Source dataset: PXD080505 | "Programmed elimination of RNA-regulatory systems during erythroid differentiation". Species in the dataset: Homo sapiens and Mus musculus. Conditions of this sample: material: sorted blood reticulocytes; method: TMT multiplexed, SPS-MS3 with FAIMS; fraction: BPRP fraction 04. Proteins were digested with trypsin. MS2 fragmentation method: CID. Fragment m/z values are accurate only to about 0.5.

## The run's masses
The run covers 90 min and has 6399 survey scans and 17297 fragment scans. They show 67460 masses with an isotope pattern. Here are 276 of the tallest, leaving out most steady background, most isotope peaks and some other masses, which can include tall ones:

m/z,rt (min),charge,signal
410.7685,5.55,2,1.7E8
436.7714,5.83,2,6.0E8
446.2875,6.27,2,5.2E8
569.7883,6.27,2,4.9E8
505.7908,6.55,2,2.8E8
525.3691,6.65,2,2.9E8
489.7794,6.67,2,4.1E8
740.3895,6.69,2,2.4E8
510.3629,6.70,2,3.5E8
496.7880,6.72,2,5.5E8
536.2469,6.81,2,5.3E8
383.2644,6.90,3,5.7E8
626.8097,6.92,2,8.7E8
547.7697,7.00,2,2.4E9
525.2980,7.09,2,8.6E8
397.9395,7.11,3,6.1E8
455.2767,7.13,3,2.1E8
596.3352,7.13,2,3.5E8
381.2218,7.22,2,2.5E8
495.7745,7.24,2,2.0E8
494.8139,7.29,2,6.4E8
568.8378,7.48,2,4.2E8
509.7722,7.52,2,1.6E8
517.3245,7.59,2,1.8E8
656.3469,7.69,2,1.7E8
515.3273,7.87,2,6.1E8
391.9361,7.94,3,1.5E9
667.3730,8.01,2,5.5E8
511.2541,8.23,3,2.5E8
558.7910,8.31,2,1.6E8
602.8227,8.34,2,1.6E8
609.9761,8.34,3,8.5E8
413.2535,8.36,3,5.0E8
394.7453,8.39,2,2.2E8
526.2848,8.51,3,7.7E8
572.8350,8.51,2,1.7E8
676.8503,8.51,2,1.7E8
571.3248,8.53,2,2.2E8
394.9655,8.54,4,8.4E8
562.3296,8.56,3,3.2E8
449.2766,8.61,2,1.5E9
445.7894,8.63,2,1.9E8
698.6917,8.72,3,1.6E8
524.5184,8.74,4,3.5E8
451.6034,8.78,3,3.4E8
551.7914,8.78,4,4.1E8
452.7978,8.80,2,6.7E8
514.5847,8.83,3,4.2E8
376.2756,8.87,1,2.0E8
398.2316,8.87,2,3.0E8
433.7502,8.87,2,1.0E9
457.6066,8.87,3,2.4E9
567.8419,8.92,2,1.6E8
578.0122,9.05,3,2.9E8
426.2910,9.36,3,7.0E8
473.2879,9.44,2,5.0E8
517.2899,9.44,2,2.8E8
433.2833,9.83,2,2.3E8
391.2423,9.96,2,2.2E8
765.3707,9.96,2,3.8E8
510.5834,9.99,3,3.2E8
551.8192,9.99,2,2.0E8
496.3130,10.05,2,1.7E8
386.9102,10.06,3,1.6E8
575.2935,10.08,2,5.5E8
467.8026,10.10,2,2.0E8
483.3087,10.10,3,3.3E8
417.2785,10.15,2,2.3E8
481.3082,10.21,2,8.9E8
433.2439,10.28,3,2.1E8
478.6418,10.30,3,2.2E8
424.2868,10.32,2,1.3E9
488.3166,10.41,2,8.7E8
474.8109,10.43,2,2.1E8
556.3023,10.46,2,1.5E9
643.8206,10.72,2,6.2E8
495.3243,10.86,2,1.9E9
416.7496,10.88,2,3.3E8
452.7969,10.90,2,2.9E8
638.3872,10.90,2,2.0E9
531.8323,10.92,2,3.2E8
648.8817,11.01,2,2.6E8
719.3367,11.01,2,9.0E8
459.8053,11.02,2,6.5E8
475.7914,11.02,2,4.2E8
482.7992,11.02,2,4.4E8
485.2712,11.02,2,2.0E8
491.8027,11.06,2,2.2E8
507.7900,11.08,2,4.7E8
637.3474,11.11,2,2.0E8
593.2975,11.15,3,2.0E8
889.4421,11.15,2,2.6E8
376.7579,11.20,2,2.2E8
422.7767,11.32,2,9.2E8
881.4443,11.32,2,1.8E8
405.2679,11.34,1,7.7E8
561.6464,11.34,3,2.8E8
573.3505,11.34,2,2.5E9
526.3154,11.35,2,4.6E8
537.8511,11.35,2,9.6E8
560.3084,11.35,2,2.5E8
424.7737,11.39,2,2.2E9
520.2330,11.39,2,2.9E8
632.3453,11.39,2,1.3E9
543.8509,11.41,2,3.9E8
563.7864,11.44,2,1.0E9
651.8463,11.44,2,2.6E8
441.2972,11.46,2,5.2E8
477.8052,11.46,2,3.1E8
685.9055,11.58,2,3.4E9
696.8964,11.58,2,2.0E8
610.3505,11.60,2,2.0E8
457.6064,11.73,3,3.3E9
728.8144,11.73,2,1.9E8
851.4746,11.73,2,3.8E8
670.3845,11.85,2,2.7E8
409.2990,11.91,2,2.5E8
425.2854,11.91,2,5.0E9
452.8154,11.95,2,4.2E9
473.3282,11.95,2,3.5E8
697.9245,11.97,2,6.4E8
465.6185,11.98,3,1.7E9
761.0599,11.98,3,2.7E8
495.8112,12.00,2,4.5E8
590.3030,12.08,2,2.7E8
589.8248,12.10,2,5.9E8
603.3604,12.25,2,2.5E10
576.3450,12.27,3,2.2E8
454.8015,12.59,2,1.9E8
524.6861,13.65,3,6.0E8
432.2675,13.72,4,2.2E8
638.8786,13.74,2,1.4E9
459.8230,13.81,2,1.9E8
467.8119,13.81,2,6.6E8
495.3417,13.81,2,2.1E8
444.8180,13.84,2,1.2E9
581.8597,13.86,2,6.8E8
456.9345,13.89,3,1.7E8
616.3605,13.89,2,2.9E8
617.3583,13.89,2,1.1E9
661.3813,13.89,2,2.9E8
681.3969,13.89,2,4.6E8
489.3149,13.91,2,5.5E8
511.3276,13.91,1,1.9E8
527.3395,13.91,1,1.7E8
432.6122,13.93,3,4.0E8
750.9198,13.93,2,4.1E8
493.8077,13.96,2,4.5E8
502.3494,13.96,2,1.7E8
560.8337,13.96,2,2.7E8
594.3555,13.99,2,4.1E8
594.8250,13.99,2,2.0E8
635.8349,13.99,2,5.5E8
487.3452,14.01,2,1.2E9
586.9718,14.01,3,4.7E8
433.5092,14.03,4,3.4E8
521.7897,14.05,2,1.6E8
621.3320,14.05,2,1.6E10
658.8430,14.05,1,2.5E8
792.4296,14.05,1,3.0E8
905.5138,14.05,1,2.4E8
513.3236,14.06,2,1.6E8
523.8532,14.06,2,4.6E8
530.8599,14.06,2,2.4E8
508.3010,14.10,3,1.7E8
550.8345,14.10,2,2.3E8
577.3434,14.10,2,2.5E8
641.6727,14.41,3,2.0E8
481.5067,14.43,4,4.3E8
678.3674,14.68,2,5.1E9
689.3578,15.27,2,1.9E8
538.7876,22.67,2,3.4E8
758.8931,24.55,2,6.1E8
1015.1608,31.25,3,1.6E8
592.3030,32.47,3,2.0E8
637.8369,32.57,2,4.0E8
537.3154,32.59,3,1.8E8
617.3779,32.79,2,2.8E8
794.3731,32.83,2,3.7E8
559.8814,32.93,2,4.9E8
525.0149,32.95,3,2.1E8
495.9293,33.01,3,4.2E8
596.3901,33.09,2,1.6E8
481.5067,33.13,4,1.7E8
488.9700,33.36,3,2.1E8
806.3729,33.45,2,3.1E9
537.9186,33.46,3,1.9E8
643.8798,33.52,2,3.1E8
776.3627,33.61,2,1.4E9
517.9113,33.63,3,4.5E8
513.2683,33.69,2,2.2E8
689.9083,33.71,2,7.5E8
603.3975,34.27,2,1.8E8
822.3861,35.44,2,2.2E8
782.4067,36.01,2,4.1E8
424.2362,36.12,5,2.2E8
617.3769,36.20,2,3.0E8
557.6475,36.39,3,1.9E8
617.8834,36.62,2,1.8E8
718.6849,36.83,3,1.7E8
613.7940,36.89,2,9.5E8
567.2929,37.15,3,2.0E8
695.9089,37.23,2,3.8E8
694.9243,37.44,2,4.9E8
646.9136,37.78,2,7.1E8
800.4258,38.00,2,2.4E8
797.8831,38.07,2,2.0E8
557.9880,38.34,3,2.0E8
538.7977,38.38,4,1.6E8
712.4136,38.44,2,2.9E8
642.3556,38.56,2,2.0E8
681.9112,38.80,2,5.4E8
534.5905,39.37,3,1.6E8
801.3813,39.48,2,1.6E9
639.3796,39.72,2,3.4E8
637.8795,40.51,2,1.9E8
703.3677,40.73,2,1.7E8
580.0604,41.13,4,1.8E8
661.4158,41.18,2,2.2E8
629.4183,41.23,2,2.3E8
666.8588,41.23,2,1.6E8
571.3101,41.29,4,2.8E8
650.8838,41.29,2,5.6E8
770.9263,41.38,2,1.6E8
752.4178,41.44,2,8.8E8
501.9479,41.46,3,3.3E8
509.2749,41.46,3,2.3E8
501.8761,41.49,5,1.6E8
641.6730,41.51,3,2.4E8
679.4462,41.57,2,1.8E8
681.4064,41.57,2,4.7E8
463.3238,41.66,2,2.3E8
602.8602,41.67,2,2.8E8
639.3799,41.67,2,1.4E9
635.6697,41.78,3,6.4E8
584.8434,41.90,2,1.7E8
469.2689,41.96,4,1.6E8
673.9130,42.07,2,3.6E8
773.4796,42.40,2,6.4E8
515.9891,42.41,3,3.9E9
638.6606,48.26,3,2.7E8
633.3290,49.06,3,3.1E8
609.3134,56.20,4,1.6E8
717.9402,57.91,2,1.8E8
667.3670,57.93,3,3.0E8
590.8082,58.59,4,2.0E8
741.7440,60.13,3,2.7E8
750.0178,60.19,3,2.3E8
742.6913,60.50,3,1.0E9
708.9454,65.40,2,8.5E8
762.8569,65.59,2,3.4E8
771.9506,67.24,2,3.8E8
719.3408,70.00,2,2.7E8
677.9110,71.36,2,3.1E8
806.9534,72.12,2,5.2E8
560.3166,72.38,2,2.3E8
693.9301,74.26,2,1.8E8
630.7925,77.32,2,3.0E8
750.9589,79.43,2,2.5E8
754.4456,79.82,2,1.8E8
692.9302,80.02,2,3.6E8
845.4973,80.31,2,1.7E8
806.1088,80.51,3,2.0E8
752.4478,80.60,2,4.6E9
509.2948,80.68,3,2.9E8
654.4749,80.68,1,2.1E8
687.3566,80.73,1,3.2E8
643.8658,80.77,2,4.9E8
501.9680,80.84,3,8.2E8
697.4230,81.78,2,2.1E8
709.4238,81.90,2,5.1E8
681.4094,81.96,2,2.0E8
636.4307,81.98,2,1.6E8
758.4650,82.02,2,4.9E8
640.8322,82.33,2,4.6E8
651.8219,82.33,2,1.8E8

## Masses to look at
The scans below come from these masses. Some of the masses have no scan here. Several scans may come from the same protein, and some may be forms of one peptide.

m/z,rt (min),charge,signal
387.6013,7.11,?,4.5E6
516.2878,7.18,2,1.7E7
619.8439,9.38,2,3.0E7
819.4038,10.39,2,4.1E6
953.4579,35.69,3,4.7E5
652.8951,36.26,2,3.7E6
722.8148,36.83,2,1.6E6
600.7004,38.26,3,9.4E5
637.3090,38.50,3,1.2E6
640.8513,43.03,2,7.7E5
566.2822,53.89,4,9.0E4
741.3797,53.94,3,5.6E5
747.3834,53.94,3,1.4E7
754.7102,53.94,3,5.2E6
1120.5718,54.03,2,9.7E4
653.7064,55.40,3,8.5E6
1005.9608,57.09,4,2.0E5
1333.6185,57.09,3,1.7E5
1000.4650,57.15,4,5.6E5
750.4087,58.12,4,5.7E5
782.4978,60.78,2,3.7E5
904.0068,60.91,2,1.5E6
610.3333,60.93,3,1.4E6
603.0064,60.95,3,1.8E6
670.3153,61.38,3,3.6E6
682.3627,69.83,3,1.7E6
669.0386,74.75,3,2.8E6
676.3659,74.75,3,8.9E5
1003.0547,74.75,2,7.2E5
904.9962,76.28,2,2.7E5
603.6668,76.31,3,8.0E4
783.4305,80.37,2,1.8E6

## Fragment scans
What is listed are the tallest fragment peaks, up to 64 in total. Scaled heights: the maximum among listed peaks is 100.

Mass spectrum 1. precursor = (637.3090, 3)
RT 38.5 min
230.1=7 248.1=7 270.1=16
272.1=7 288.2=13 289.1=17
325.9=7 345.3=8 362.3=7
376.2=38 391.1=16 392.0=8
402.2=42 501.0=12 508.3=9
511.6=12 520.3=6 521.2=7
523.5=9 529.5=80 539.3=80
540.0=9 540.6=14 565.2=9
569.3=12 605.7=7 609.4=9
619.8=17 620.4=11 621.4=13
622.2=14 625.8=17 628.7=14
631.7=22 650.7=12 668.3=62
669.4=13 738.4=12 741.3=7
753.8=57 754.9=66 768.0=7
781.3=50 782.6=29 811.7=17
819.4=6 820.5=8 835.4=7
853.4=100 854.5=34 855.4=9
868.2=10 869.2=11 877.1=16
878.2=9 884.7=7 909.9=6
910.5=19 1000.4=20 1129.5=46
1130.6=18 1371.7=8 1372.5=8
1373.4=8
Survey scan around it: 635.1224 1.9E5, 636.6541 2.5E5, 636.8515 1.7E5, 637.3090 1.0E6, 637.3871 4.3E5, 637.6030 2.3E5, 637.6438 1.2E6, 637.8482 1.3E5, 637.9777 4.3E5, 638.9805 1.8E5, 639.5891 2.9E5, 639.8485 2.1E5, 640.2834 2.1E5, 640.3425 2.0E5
Identified fragments: 289.1 = y2 | 402.2 = y3 | 539.3 = y4 | 270.1 = y4++ | 668.3 = y5 | 781.3 = y6 | 391.1 = y6++ | 910.5 = y7 | 529.5 = y8++ | 345.3 = b1 | 508.3 = b2 | 738.4 = b4 | 853.4 = b5 | 1000.4 = b6 | 501.0 = b6++ | 1129.5 = b7 | 565.2 = b7++ | 622.2 = b8++ | 1371.7 = b9 | 754.9 = b10++ | 811.7 = b11++ | 868.2 = b12++ | 272.1 = y2-NH3 | 521.2 = y4-H2O | 520.3 = y8-H2O++ | 835.4 = b5-H2O | 631.7 = p-H2O+++ | 669.4 = y5 13C | 854.5 = b5 13C | 1130.6 = b7 13C | 1372.5 = b9 13C
Candidate: (tmt)-DYETDFELEHINR 99%

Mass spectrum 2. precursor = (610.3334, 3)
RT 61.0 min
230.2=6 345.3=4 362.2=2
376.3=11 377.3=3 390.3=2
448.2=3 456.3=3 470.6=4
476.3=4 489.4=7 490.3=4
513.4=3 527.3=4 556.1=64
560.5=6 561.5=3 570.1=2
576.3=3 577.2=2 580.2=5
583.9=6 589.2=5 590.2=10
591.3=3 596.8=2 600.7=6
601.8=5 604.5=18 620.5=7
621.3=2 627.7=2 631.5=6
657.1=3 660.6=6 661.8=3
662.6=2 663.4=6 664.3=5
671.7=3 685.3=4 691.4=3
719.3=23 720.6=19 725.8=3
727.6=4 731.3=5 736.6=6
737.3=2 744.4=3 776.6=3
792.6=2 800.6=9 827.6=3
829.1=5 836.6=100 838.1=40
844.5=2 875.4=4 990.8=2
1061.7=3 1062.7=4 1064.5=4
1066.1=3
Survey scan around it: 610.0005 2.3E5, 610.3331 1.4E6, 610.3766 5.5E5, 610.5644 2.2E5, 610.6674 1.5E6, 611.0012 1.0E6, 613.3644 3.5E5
Identified fragments: none made
Candidate: not identified

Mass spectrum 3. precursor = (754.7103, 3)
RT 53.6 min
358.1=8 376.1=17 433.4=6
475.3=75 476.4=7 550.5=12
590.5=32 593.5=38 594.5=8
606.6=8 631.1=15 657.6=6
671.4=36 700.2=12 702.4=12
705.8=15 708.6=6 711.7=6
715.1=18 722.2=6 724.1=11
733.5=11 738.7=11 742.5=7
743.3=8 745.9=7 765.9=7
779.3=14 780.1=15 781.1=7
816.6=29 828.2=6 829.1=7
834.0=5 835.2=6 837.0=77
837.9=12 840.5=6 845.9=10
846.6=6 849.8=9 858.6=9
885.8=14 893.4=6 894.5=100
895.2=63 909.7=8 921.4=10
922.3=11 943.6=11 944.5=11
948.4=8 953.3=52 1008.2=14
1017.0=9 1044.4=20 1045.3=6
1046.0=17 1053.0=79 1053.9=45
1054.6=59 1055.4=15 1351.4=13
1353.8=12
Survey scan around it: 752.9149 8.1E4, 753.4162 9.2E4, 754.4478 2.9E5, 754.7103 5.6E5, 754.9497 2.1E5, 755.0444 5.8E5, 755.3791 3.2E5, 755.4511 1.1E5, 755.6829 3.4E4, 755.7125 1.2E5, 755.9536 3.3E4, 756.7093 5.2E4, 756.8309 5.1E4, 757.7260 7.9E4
Identified fragments: 376.1 = y1 | 475.3 = y2 | 590.5 = y3 | 921.4 = y6 | 816.6 = y12++ | 909.7 = y14++ | 953.3 = y15++ | 358.1 = b1 | 631.1 = b4 | 702.4 = b5 | 948.4 = b7 | 550.5 = b8++ | 671.4 = b10++ | 715.1 = b11++ | 779.3 = b12++ | 837.0 = b13++ | 894.5 = b14++ | 705.8 = b11-H2O++ | 476.4 = y2 13C
Candidate: (tmt)-QSGEAFVELESEDDVK(tmt) + a sodium ion in place of a proton (+21.982 Da) (site open) 90%

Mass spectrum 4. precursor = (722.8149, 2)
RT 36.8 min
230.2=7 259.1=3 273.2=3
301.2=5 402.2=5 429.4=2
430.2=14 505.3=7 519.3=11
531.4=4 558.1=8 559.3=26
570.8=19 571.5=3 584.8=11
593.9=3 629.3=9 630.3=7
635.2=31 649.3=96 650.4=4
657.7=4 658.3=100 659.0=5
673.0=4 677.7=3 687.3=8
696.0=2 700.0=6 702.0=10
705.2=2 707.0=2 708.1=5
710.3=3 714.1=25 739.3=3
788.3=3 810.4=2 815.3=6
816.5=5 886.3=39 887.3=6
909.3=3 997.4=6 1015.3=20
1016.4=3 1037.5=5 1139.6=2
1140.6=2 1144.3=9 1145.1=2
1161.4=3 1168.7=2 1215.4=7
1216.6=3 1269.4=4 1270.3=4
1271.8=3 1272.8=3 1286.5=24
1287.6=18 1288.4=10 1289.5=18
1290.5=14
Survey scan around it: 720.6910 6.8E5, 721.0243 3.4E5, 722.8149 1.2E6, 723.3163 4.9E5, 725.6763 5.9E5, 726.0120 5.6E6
Identified fragments: none made
Candidate: none found

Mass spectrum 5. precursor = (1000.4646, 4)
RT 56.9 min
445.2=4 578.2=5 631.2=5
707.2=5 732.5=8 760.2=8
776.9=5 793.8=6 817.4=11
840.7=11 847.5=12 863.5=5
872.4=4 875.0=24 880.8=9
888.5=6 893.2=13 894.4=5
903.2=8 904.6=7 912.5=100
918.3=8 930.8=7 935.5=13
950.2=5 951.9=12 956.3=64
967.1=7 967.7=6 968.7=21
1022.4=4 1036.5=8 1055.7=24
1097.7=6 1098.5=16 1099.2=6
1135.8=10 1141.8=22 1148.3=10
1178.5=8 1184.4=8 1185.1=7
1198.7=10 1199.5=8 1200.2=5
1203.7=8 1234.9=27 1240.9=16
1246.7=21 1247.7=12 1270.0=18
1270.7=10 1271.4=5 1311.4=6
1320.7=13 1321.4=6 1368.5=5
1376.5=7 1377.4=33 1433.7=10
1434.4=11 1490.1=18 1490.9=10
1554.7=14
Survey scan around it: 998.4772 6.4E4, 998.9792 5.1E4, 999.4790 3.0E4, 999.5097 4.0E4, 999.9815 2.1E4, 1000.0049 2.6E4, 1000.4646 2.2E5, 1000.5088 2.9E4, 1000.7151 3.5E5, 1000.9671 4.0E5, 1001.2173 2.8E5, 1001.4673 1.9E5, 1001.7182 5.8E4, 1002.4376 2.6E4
Identified fragments: 578.2 = y5 | 707.2 = y6 | 893.2 = y8 | 840.7 = b12++ | 904.6 = b13++ | 968.7 = b14++ | 1097.7 = b16++ | 1148.3 = b17++ | 1198.7 = b18++ | 1270.0 = b20++ | 1433.7 = b23++ | 1490.1 = b24++ | 1022.4 = b7-NH3 | 894.4 = y8 13C
Candidate: (tmt)-AAC(cam)EQLHQQQQQQQEETTAATLLLQGEEEGEED 90%

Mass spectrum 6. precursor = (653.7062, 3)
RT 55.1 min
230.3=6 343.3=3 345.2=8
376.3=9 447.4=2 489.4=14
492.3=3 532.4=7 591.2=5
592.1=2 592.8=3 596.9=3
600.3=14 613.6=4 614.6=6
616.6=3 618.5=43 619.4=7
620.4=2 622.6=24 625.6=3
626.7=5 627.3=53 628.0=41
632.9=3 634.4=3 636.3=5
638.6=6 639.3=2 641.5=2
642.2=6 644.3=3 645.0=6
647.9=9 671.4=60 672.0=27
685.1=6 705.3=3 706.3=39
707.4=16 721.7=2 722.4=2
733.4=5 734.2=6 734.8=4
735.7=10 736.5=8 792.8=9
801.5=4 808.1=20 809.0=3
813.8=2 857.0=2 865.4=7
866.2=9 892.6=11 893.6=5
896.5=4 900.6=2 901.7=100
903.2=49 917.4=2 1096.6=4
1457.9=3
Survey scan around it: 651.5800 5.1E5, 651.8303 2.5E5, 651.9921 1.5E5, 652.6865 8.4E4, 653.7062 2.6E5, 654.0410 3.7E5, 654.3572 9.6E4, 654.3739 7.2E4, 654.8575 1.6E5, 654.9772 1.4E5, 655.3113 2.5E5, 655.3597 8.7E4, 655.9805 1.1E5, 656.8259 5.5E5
Identified fragments: 376.3 = y1 | 489.4 = y2 | 618.5 = y3 | 733.4 = y4 | 896.5 = y5 | 627.3 = y6++ | 685.1 = y7++ | 808.1 = y9++ | 345.2 = b1 | 492.3 = b2 | 706.3 = b4 | 532.4 = b5++ | 671.4 = b7++ | 735.7 = b8++ | 792.8 = b9++ | 647.9 = p-H2O+++ | 619.4 = y3 13C | 707.4 = b4 13C
Candidate: (tmt)-DFVDK(tmt)YDELK(tmt) 99%

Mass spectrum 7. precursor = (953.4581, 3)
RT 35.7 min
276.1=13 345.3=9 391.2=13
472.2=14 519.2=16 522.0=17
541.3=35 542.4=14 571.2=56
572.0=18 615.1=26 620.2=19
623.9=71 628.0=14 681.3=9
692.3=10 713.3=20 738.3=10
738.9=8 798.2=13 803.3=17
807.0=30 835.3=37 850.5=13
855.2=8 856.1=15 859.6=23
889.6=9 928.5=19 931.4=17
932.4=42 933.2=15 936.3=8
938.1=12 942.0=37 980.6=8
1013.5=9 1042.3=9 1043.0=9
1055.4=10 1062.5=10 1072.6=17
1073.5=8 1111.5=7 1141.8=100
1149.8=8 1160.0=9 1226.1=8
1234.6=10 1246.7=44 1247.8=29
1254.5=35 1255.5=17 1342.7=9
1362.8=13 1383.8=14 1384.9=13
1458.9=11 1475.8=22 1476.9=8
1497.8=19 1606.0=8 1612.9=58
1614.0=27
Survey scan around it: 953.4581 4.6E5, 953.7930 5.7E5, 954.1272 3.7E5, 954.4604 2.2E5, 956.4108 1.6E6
Identified fragments: 276.1 = y2 | 391.2 = y3 | 519.2 = y4 | 620.2 = y5 | 835.3 = y7 | 1062.5 = y9 | 1149.8 = y10 | 1246.7 = y11 | 623.9 = y11++ | 681.3 = y12++ | 1475.8 = y13 | 738.3 = y13++ | 803.3 = y14++ | 859.6 = y15++ | 1160.0 = y21++ | 345.3 = b1 | 541.3 = b3 | 713.3 = b5 | 928.5 = b7 | 522.0 = b8++ | 1141.8 = b9 | 1254.5 = b10 | 1383.8 = b11 | 1497.8 = b12 | 1612.9 = b13 | 807.0 = b13++ | 855.2 = b14++ | 1234.6 = b21++ | 1342.7 = b23++ | 931.4 = y8-H2O | 932.4 = y8-NH3 | 850.5 = y15-H2O++ | 798.2 = b13-H2O++ | 542.4 = b3 13C | 933.2 = y8-NH3 13C | 1247.8 = y11 13C | 1255.5 = b10 13C | 1384.9 = b11 13C | 1476.9 = y13 13C | 1614.0 = b13 13C
Candidate: (tmt)-DPVGDSQNVLENDPSINSQTQDTR 99%

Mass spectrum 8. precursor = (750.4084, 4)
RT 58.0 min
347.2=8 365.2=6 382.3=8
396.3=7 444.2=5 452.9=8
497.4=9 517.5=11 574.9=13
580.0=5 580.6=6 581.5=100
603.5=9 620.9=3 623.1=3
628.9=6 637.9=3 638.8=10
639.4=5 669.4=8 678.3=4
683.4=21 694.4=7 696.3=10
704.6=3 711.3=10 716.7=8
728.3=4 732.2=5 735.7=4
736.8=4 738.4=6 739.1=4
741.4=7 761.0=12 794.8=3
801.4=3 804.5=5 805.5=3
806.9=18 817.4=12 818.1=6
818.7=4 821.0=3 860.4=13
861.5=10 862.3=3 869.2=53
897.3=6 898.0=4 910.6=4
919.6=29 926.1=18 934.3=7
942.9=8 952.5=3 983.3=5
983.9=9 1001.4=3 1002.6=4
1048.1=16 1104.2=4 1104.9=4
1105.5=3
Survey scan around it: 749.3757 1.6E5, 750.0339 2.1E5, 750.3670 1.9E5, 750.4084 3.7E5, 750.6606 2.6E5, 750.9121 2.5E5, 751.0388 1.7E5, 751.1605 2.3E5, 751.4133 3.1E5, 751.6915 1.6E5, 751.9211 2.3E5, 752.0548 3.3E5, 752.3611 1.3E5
Identified fragments: 497.4 = y4++ | 761.0 = y9++ | 817.4 = y10++ | 926.1 = y12++ | 983.9 = y13++ | 1048.1 = y14++ | 806.9 = y17+++ | 444.2 = b2 | 678.3 = b4 | 517.5 = b7++ | 574.9 = b8++ | 603.5 = b9++ | 683.4 = b10++ | 804.5 = b12++ | 919.6 = b14++ | 869.2 = b19-H2O+++ | 581.5 = b3 or y6++
Candidate: (tmt)-TLHPLLEDGC(cam)IEDDPAPYK(tmt)K(tmt) 99%

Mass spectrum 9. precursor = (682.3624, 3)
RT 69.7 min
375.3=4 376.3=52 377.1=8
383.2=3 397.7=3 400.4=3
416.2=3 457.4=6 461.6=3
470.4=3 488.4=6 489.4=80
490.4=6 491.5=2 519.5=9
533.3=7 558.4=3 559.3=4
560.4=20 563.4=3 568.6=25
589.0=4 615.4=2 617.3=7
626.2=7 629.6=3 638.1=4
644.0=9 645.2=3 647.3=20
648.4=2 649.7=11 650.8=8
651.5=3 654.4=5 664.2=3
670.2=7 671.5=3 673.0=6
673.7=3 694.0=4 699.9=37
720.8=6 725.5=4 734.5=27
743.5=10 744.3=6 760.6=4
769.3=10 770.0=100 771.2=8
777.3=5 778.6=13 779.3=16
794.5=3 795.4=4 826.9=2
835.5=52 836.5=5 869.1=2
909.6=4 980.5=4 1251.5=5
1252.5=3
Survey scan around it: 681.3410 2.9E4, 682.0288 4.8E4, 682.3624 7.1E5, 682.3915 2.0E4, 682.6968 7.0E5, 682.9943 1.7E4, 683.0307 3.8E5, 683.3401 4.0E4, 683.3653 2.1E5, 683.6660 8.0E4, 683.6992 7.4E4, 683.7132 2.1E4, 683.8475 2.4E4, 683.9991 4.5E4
Identified fragments: 376.3 = y1 | 489.4 = y2 | 560.4 = y3 | 647.3 = y4 | 794.5 = y5 | 909.6 = y6 | 589.0 = y9++ | 457.4 = b2 | 558.4 = b3 | 615.4 = b4 | 533.3 = b8++ | 568.6 = b9++ | 1251.5 = b10 | 699.9 = b11++ | 743.5 = b12++ | 779.3 = b13++ | 835.5 = b14++ | 734.5 = b12-H2O++ | 770.0 = b13-H2O++ | 649.7 = p-H3PO4+++ | 377.1 = y1 13C | 490.4 = y2 13C | 648.4 = y4 13C | 1252.5 = b10 13C
Candidate: (tmt)-NITGSS(ph)PVADFSAIK(tmt) 65%; (tmt)-NITGS(ph)SPVADFSAIK(tmt) 35%

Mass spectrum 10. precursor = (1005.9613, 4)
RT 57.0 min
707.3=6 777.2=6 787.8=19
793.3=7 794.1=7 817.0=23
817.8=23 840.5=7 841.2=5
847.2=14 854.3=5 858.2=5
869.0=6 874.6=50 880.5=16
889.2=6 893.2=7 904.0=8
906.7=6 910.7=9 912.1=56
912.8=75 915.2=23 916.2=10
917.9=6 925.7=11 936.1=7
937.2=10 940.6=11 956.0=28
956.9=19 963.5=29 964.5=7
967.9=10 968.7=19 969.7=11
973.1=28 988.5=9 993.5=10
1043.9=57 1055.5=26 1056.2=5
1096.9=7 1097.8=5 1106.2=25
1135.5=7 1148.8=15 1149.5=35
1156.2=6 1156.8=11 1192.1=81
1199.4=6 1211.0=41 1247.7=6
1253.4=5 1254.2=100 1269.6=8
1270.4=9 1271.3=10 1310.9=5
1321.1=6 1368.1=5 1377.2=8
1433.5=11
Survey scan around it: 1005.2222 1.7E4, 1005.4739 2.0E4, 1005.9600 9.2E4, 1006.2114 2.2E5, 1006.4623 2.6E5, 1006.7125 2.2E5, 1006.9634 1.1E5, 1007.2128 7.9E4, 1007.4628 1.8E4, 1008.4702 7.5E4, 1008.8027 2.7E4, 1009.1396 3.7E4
Identified fragments: 858.2 = y7 | 915.2 = y8 | 968.7 = b14++ | 1433.5 = b23++ | 1149.5 = b8-H2O | 1269.6 = y11 or b20++ | 916.2 = y8 13C
Candidate: (tmt)-AAC(cam)EQLHQQQQQQQEETTAATLLLQGEEEGEED and a sodium ion in place of a proton (+21.982 Da), position not fixed by the fragments 40%

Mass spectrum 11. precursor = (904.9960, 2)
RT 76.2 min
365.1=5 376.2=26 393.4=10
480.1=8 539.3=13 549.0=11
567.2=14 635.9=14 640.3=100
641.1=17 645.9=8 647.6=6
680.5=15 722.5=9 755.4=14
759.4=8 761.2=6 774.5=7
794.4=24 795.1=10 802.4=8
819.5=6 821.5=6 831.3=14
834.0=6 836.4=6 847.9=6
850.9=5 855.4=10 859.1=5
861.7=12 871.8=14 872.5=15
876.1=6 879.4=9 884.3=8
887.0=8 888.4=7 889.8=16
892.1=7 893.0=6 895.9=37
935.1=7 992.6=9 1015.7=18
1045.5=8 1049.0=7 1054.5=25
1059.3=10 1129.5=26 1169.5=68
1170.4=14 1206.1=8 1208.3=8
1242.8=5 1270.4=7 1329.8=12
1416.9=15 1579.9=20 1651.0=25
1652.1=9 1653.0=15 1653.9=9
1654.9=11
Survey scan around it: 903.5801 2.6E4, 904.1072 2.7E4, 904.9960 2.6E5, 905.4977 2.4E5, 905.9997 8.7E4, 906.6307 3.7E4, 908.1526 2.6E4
Identified fragments: 376.2 = y1 | 640.3 = y3 | 755.4 = y4 | 1015.7 = y6 | 1129.5 = y7 | 1329.8 = y9 | 1416.9 = y10 | 567.2 = b3 | 680.5 = b4 | 794.4 = b5 | 1054.5 = b7 | 1169.5 = b8 | 365.1 = a1 | 539.3 = y2 or a3 | 895.9 = p-H2O++ | 641.1 = y3 13C | 1170.4 = b8 13C
Candidate: (tmt)-YSSLNLFDTYK(tmt) 99%

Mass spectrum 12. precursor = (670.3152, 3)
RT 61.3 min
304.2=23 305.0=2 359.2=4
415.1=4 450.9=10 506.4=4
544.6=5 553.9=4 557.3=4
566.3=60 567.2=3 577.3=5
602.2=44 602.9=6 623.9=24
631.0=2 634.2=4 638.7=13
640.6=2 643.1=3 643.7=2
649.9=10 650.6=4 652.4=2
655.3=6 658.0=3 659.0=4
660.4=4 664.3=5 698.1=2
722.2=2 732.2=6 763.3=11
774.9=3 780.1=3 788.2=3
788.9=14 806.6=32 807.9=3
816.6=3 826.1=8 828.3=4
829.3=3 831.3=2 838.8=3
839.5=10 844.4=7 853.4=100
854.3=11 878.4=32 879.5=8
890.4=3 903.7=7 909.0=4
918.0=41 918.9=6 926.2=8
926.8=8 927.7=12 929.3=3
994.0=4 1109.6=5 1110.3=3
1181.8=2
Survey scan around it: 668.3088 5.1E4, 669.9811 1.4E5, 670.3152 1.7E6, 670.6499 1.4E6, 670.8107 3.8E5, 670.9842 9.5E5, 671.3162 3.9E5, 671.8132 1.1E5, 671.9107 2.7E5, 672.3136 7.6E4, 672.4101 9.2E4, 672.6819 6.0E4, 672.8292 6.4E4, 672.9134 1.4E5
Identified fragments: 304.2 = y2 | 806.6 = y6 | 566.3 = y9++ | 623.9 = y10++ | 826.1 = y14++ | 359.2 = b1 | 506.4 = b2 | 577.3 = b3 | 763.3 = b5 | 878.4 = b6 | 602.2 = b9++ | 788.9 = b12++ | 853.4 = b13++ | 918.0 = b14++ | 649.9 = b10-H2O++ | 879.5 = b6 13C
Candidate: (tmt)-EFAGEDTSDLFLEER and a sodium ion in place of a proton (+21.982 Da), position not fixed by the fragments 90%

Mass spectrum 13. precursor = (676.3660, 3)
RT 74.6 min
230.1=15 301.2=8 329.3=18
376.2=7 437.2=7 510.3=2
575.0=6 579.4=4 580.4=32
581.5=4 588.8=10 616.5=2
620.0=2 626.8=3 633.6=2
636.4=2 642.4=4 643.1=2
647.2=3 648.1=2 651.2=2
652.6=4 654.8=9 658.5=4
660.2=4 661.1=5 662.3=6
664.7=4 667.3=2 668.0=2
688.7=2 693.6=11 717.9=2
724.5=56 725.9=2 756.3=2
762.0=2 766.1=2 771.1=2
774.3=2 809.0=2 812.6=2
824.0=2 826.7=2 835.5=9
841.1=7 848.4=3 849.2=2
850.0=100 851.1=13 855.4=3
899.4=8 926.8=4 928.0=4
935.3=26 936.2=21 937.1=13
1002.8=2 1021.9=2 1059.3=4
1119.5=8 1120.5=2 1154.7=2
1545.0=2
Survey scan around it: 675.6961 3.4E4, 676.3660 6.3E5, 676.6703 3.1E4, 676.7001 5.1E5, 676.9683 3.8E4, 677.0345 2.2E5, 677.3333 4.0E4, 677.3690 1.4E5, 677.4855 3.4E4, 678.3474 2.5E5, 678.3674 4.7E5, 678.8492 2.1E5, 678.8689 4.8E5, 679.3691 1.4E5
Identified fragments: 376.2 = y1 | 580.4 = y3 | 774.3 = y5 | 437.2 = y6++ | 1059.3 = y8 | 693.6 = y11++ | 850.0 = y14++ | 329.3 = b1 | 642.4 = b4 | 724.5 = b12++ | 826.7 = b14++ | 841.1 = y14-H2O++ | 301.2 = a1 | 581.5 = y3 13C
Candidate: (tmt)-VPSENVLGEVGDGFK(tmt) with a sodium ion in place of a proton (+21.982 Da); the site is not settled 90%

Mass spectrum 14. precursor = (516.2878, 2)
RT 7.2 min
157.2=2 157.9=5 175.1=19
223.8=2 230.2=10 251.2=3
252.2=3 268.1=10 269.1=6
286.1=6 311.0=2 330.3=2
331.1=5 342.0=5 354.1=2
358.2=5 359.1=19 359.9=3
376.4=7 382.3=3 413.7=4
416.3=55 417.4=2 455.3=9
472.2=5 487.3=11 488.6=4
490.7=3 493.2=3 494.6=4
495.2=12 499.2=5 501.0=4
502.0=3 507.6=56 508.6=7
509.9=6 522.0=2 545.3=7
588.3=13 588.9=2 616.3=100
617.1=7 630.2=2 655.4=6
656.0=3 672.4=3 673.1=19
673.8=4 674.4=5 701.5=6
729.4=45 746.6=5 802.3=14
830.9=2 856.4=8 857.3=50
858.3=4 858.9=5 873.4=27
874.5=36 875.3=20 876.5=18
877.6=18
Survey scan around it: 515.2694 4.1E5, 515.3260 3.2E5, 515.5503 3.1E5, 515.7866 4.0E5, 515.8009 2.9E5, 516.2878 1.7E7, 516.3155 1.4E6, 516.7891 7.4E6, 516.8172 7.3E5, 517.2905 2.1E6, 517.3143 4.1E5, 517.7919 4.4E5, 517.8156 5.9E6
Identified fragments: 175.1 = y1 | 416.3 = y3 | 545.3 = y4 | 674.4 = y5 | 358.2 = b2 | 487.3 = b3 | 616.3 = b4 | 857.3 = b6 | 330.3 = a2 | 507.6 = p-H2O++ | 417.4 = y3 13C | 858.3 = b6 13C
Candidate: (tmt)-GAEEQLR 50%; (tmt)-EGAEQLR 5%

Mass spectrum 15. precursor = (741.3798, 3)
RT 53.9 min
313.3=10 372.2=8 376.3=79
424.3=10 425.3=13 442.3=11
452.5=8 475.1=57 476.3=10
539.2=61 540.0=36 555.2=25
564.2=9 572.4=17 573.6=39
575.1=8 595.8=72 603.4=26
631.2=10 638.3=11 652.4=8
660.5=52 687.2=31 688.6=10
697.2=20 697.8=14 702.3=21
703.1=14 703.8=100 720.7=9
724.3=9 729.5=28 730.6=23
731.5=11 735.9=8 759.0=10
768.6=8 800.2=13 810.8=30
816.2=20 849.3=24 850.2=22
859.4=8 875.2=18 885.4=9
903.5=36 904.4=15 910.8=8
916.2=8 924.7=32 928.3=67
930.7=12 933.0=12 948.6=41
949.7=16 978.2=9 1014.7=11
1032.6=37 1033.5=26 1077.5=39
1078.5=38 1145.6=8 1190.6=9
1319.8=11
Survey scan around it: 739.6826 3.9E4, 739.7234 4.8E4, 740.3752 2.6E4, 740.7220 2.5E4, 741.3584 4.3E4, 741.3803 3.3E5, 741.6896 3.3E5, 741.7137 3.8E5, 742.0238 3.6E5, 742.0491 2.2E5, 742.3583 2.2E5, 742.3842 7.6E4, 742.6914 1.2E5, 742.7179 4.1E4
Compared with scan 3, the neutral mass is about 39.99 Da lighter. Recurring here: scan 3's b4, b5, b7, y1 and y2. Shifted by that mass, divided by the ion's charge: that scan's y15++ to 933.0.
Identified fragments: 376.3 = y1 | 475.1 = y2 | 572.4 = y3 | 816.2 = y5 | 903.5 = y6 | 1032.6 = y7 | 1145.6 = y8 | 573.6 = y8++ | 638.3 = y9++ | 933.0 = y15++ | 631.2 = b4 | 702.3 = b5 | 849.3 = b6 | 948.6 = b7 | 1077.5 = b8 | 539.2 = b8++ | 1190.6 = b9 | 595.8 = b9++ | 1319.8 = b10 | 660.5 = b10++ | 703.8 = b11++ | 768.6 = b12++ | 885.4 = y6-H2O | 687.2 = y4 or y10++ | 476.3 = y2 13C | 904.4 = y6 13C | 949.7 = b7 13C | 1033.5 = y7 13C
Candidate: (tmt)-QSGEAFVELESEDD(-h2o)VK(tmt) 80%; (tmt)-QSGEAFVELESED(-h2o)DVK(tmt) 10%

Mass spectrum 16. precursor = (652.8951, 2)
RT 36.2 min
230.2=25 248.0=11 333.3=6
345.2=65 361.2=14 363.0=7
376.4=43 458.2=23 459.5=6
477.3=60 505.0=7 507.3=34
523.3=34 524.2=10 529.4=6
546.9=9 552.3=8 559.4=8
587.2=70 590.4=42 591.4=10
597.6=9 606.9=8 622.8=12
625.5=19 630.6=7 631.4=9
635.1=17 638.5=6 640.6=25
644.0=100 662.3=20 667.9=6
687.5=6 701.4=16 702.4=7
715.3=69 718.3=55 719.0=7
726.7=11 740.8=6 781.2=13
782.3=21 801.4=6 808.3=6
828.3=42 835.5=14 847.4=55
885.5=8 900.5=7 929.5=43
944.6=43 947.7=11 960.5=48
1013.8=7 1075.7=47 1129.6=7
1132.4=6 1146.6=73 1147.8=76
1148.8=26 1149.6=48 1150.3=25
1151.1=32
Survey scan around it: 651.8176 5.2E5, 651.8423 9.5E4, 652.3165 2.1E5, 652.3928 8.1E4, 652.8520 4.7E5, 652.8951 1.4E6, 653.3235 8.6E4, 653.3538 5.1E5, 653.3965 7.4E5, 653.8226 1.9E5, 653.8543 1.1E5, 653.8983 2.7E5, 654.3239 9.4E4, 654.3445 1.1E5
Identified fragments: 376.4 = y1 | 477.3 = y2 | 590.4 = y3 | 718.3 = y4 | 847.4 = y5 | 960.5 = y6 | 345.2 = b1 | 458.2 = b2 | 587.2 = b3 | 715.3 = b4 | 828.3 = b5 | 929.5 = b6 | 701.4 = y4-NH3 | 559.4 = a3 | 644.0 = p-H2O++ | 591.4 = y3 13C | 702.4 = y4-NH3 13C
Candidate: (tmt)-DLEQLTK(tmt) 99%

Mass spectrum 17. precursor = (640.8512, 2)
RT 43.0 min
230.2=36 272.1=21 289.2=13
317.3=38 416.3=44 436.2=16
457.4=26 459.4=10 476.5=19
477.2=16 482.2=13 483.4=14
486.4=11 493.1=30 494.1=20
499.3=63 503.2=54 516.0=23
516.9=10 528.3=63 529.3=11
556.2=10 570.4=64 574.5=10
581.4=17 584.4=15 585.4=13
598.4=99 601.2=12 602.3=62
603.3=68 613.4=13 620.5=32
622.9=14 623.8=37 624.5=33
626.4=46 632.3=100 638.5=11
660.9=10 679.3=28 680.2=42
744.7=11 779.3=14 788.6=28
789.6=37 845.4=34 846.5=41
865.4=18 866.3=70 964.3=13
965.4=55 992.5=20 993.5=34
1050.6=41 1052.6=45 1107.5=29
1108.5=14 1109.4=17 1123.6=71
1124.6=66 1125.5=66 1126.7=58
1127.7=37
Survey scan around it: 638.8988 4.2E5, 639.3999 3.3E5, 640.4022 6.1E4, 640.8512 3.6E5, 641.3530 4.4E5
Identified fragments: 436.2 = y4 | 493.1 = y5 | 679.3 = y6 | 865.4 = y8 | 964.3 = y9 | 317.3 = b1 | 416.3 = b2 | 503.2 = b3 | 602.3 = b4 | 788.6 = b5 | 845.4 = b6 | 992.5 = b7 | 272.1 = y3-NH3 | 584.4 = b4-H2O | 574.5 = a4 | 289.2 = y3 or a1
Candidate: (tmt)-SVSVWGFGGR 99%

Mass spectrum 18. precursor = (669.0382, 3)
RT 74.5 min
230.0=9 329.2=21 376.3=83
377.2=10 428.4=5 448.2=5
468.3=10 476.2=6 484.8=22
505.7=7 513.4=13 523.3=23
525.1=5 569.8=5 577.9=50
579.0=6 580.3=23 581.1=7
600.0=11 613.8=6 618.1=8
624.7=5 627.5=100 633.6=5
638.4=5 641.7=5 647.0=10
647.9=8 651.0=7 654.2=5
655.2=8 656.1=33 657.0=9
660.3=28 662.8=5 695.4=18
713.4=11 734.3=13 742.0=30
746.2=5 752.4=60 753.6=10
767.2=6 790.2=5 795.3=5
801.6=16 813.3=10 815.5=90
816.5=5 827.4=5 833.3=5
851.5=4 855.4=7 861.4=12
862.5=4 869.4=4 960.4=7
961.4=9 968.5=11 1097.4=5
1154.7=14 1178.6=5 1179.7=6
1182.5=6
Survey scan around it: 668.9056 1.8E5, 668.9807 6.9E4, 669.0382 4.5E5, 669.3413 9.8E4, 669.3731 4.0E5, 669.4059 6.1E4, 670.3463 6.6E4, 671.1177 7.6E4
Against scan 13, the neutral mass is about 21.98 Da lighter. Shared peaks include scan 13's b1, y1 and y3. Moved by the same mass, divided by the ion's charge: that scan's b12++ to 713.4, b14++ to 815.5, y5 to 752.4.
Identified fragments: 376.3 = y1 | 523.3 = y2 | 580.3 = y3 | 695.4 = y4 | 752.4 = y5 | 851.5 = y6 | 329.2 = b1 | 855.4 = b6 | 968.5 = b7 | 484.8 = b7++ | 1154.7 = b9 | 577.9 = b9++ | 627.5 = b10++ | 656.1 = b11++ | 713.4 = b12++ | 742.0 = b13++ | 815.5 = b14++ | 734.3 = y5-H2O | 647.0 = b11-H2O++ | 513.4 = b3 or b8++ | 377.2 = y1 13C | 581.1 = y3 13C | 753.6 = y5 13C
Candidate: (tmt)-VPSENVLGEVGDGFK(tmt) 99%

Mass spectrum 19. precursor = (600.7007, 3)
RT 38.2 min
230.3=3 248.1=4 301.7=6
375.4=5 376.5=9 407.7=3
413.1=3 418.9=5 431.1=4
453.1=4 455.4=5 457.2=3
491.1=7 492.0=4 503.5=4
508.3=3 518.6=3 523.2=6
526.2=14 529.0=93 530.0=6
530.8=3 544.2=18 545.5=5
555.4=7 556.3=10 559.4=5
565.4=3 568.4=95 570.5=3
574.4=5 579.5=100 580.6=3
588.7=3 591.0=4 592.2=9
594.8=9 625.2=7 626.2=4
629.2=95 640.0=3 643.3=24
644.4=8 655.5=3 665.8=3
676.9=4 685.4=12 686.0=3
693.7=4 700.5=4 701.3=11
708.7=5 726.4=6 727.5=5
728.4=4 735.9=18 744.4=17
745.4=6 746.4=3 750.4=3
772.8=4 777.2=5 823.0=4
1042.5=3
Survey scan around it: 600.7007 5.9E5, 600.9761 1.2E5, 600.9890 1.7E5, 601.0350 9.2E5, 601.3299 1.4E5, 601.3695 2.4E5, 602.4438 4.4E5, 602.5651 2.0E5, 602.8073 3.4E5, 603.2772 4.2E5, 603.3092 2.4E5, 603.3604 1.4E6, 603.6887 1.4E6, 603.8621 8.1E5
Identified fragments: 376.5 = y1 | 579.5 = y6++ | 629.2 = y7++ | 685.4 = y8++ | 735.9 = y9++ | 431.1 = b4 | 544.2 = b5 | 643.3 = b6 | 744.4 = b7 | 526.2 = b5-H2O | 529.0 = y10+++ or y5++ | 594.8 = p-H2O+++ | 644.4 = b6 13C | 745.4 = b7 13C
Candidate: SEITLVTPK(tmt)PEK(tmt) 99%

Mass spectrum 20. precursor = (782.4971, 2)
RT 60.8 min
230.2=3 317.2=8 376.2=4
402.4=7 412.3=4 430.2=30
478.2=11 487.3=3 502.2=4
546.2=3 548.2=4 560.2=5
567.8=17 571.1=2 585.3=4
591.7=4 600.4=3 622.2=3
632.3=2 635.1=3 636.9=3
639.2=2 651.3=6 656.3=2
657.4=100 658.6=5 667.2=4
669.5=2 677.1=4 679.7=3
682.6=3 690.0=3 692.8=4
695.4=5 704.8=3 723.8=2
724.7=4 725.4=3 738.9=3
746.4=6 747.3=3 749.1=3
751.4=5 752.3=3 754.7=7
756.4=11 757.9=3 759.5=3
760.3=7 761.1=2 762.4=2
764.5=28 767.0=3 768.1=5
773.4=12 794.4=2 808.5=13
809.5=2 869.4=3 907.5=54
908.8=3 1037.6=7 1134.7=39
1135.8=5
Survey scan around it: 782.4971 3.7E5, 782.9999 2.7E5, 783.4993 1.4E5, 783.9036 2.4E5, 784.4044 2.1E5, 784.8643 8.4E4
Identified fragments: 376.2 = y1 | 560.2 = y3 | 657.4 = y4 | 756.4 = y5 | 1037.6 = y8 | 1134.7 = y9 | 567.8 = y9++ | 317.2 = b1 | 430.2 = b2 | 695.4 = b5 | 808.5 = b6 | 907.5 = b7 | 412.3 = b2-H2O | 402.4 = a2 | 773.4 = p-H2O++ | 658.6 = y4 13C | 809.5 = b6 13C | 1135.8 = y9 13C
Candidate: (tmt)-SLPPALVPPSK(tmt) 99%

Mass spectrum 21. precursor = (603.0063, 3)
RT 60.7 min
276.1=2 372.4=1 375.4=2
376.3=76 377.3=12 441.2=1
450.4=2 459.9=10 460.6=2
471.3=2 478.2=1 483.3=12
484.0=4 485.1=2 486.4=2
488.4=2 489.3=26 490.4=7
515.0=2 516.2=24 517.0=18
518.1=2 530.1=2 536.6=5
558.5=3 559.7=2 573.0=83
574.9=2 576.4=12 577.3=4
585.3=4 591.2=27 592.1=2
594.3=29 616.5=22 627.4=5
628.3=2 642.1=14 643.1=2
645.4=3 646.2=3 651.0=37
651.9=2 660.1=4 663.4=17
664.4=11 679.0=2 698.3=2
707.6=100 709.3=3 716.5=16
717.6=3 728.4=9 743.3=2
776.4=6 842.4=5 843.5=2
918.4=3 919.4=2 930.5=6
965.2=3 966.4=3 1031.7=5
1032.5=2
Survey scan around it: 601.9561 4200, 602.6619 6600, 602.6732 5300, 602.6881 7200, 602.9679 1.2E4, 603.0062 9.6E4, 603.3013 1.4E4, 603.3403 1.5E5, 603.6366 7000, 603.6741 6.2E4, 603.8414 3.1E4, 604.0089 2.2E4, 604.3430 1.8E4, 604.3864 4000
Identified fragments: 376.3 = y1 | 489.3 = y2 | 576.4 = y3 | 663.4 = y4 | 776.4 = y5 | 709.3 = y11++ | 918.4 = b6 | 459.9 = b6++ | 516.2 = b7++ | 573.0 = b8++ | 616.5 = b9++ | 716.5 = b11++ | 471.3 = y2-H2O | 645.4 = y4-H2O | 651.0 = b10-H2O++ | 707.6 = b11-H2O++ | 377.3 = y1 13C | 490.4 = y2 13C | 577.3 = y3 13C | 919.4 = b6 13C
Candidate: (tmt)-C(cam)AEEAQLISSLK(tmt) 99%

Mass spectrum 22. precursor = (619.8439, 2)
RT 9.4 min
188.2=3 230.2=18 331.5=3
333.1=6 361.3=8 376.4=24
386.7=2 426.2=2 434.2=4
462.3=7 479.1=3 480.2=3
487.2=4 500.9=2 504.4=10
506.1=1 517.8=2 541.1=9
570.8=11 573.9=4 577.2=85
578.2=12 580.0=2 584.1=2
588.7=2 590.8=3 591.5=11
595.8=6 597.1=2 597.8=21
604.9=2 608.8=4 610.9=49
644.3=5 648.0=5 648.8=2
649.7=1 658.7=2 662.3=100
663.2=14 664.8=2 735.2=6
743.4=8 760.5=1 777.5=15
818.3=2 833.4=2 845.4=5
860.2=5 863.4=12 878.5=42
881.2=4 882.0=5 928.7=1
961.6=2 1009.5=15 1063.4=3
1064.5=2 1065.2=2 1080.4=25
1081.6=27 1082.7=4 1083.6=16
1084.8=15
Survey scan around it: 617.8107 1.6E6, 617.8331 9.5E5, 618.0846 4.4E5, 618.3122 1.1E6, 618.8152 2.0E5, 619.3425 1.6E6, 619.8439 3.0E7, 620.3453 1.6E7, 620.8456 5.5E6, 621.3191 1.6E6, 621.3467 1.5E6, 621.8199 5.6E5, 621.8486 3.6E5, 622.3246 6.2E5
Identified fragments: 376.4 = y1 | 504.4 = y2 | 591.5 = y3 | 662.3 = y4 | 777.5 = y5 | 878.5 = y6 | 361.3 = b1 | 462.3 = b2 | 577.2 = b3 | 735.2 = b5 | 863.4 = b6 | 845.4 = b6-H2O | 434.2 = a2 | 610.9 = p-H2O++ | 578.2 = b3 13C | 663.2 = y4 13C
Candidate: (tmt)-MTDASQK(tmt) 99%

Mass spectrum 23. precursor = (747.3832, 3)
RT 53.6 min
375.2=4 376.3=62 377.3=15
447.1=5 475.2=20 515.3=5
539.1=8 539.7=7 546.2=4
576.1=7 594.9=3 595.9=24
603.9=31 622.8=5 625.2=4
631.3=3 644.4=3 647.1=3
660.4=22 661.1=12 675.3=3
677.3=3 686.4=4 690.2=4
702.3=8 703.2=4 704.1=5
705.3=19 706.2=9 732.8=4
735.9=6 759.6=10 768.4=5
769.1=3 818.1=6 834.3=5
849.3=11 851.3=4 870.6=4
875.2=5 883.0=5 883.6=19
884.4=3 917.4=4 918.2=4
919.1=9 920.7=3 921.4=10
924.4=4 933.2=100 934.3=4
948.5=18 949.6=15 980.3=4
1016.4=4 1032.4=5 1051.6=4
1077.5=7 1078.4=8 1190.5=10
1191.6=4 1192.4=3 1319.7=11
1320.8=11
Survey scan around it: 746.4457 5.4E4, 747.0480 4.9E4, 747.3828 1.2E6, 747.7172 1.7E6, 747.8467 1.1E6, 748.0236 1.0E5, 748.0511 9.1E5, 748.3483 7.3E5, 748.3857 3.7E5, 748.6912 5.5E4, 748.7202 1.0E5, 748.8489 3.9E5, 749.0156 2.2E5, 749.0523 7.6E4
Against scan 3, this peptide measures about 21.98 Da lighter. Shared peaks include that scan's b4, b5, b7, y1, y2 and y6. Moved by the same mass, divided by the ion's charge: scan 3's b10++ to 660.4, b12++ to 768.4, b14++ to 883.6.
Identified fragments: 376.3 = y1 | 475.2 = y2 | 705.3 = y4 | 834.3 = y5 | 921.4 = y6 | 631.3 = b4 | 702.3 = b5 | 849.3 = b6 | 948.5 = b7 | 1077.5 = b8 | 1190.5 = b9 | 595.9 = b9++ | 1319.7 = b10 | 660.4 = b10++ | 768.4 = b12++ | 883.6 = b14++ | 933.2 = b15++ | 759.6 = b12-H2O++ | 377.3 = y1 13C | 703.2 = b5 13C | 706.2 = y4 13C | 1191.6 = b9 13C | 1320.8 = b10 13C
Candidate: (tmt)-QSGEAFVELESEDDVK(tmt) 99%

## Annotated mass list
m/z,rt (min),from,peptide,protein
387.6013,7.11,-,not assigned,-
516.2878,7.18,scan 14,(tmt)-GAEEQLR (uncertain),-
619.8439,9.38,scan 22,(tmt)-MTDASQK(tmt),Rnf213
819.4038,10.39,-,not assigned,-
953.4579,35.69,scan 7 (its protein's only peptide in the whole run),(tmt)-DPVGDSQNVLENDPSINSQTQDTR,Tor1aip2 (rests on one peptide)
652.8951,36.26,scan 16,(tmt)-DLEQLTK(tmt),Rnf213
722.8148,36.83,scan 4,not assigned,-
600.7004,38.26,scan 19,SEITLVTPK(tmt)PEK(tmt),Copg2
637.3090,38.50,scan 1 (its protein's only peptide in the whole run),(tmt)-DYETDFELEHINR,Pkhd1l1 (rests on one peptide)
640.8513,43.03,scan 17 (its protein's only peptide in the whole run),(tmt)-SVSVWGFGGR,Qtrt2 (rests on one peptide)
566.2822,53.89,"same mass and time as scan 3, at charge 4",(tmt)-QSGEAFVELESEDDVK(tmt) + a sodium ion in place of a proton (+21.982 Da) (site open),Hnrnpf
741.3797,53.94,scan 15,(tmt)-QSGEAFVELESEDD(-h2o)VK(tmt) (site uncertain),Hnrnpf
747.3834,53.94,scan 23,(tmt)-QSGEAFVELESEDDVK(tmt),Hnrnpf
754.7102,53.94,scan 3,"(tmt)-QSGEAFVELESEDDVK(tmt), carrying a sodium ion in place of a proton (+21.982 Da) at an undetermined site",Hnrnpf
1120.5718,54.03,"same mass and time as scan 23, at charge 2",(tmt)-QSGEAFVELESEDDVK(tmt),Hnrnpf
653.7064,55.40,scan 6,(tmt)-DFVDK(tmt)YDELK(tmt),Rnf213
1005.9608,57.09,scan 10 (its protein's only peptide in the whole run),"(tmt)-AAC(cam)EQLHQQQQQQQEETTAATLLLQGEEEGEED plus a sodium ion in place of a proton (+21.982 Da), site not determined (only a guess)","Pura, if the peptide is right (rests on one peptide)"
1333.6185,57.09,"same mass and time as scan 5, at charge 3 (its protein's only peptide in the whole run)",(tmt)-AAC(cam)EQLHQQQQQQQEETTAATLLLQGEEEGEED,Pura (rests on one peptide)
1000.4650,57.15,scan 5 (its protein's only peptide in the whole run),(tmt)-AAC(cam)EQLHQQQQQQQEETTAATLLLQGEEEGEED,Pura (rests on one peptide)
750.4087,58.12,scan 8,(tmt)-TLHPLLEDGC(cam)IEDDPAPYK(tmt)K(tmt),Rnf213
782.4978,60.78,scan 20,(tmt)-SLPPALVPPSK(tmt),Eps15
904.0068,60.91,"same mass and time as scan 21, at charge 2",(tmt)-C(cam)AEEAQLISSLK(tmt),Eps15
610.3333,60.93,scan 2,not assigned,-
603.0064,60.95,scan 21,(tmt)-C(cam)AEEAQLISSLK(tmt),Eps15
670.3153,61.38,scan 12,"(tmt)-EFAGEDTSDLFLEER plus a sodium ion in place of a proton (+21.982 Da), site not determined",Xpo1
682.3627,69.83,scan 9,(tmt)-NITGSS(ph)PVADFSAIK(tmt) (site uncertain),Eps15
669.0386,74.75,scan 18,(tmt)-VPSENVLGEVGDGFK(tmt),Acadvl
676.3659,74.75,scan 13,(tmt)-VPSENVLGEVGDGFK(tmt) with a sodium ion in place of a proton (+21.982 Da) (unlocalised),Acadvl
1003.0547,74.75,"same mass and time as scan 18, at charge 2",(tmt)-VPSENVLGEVGDGFK(tmt),Acadvl
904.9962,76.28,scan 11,(tmt)-YSSLNLFDTYK(tmt),Prrc2a
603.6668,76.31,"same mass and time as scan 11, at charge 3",(tmt)-YSSLNLFDTYK(tmt),Prrc2a
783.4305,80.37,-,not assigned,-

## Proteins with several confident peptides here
- Scans 6, 8, 16 and 22: 4 peptides of E3 ubiquitin-protein ligase RNF213 (Rnf213, E9Q555). These scans cover residues 221-227, 1272-1281, 2820-2839 and 4570-4576 of its 5148 residues.
- Scans 9, 20 and 21: 3 peptides of Epidermal growth factor receptor substrate 15 (Eps15, P42567). These scans cover residues 204-214, 319-333 and 419-430 of its 897 residues.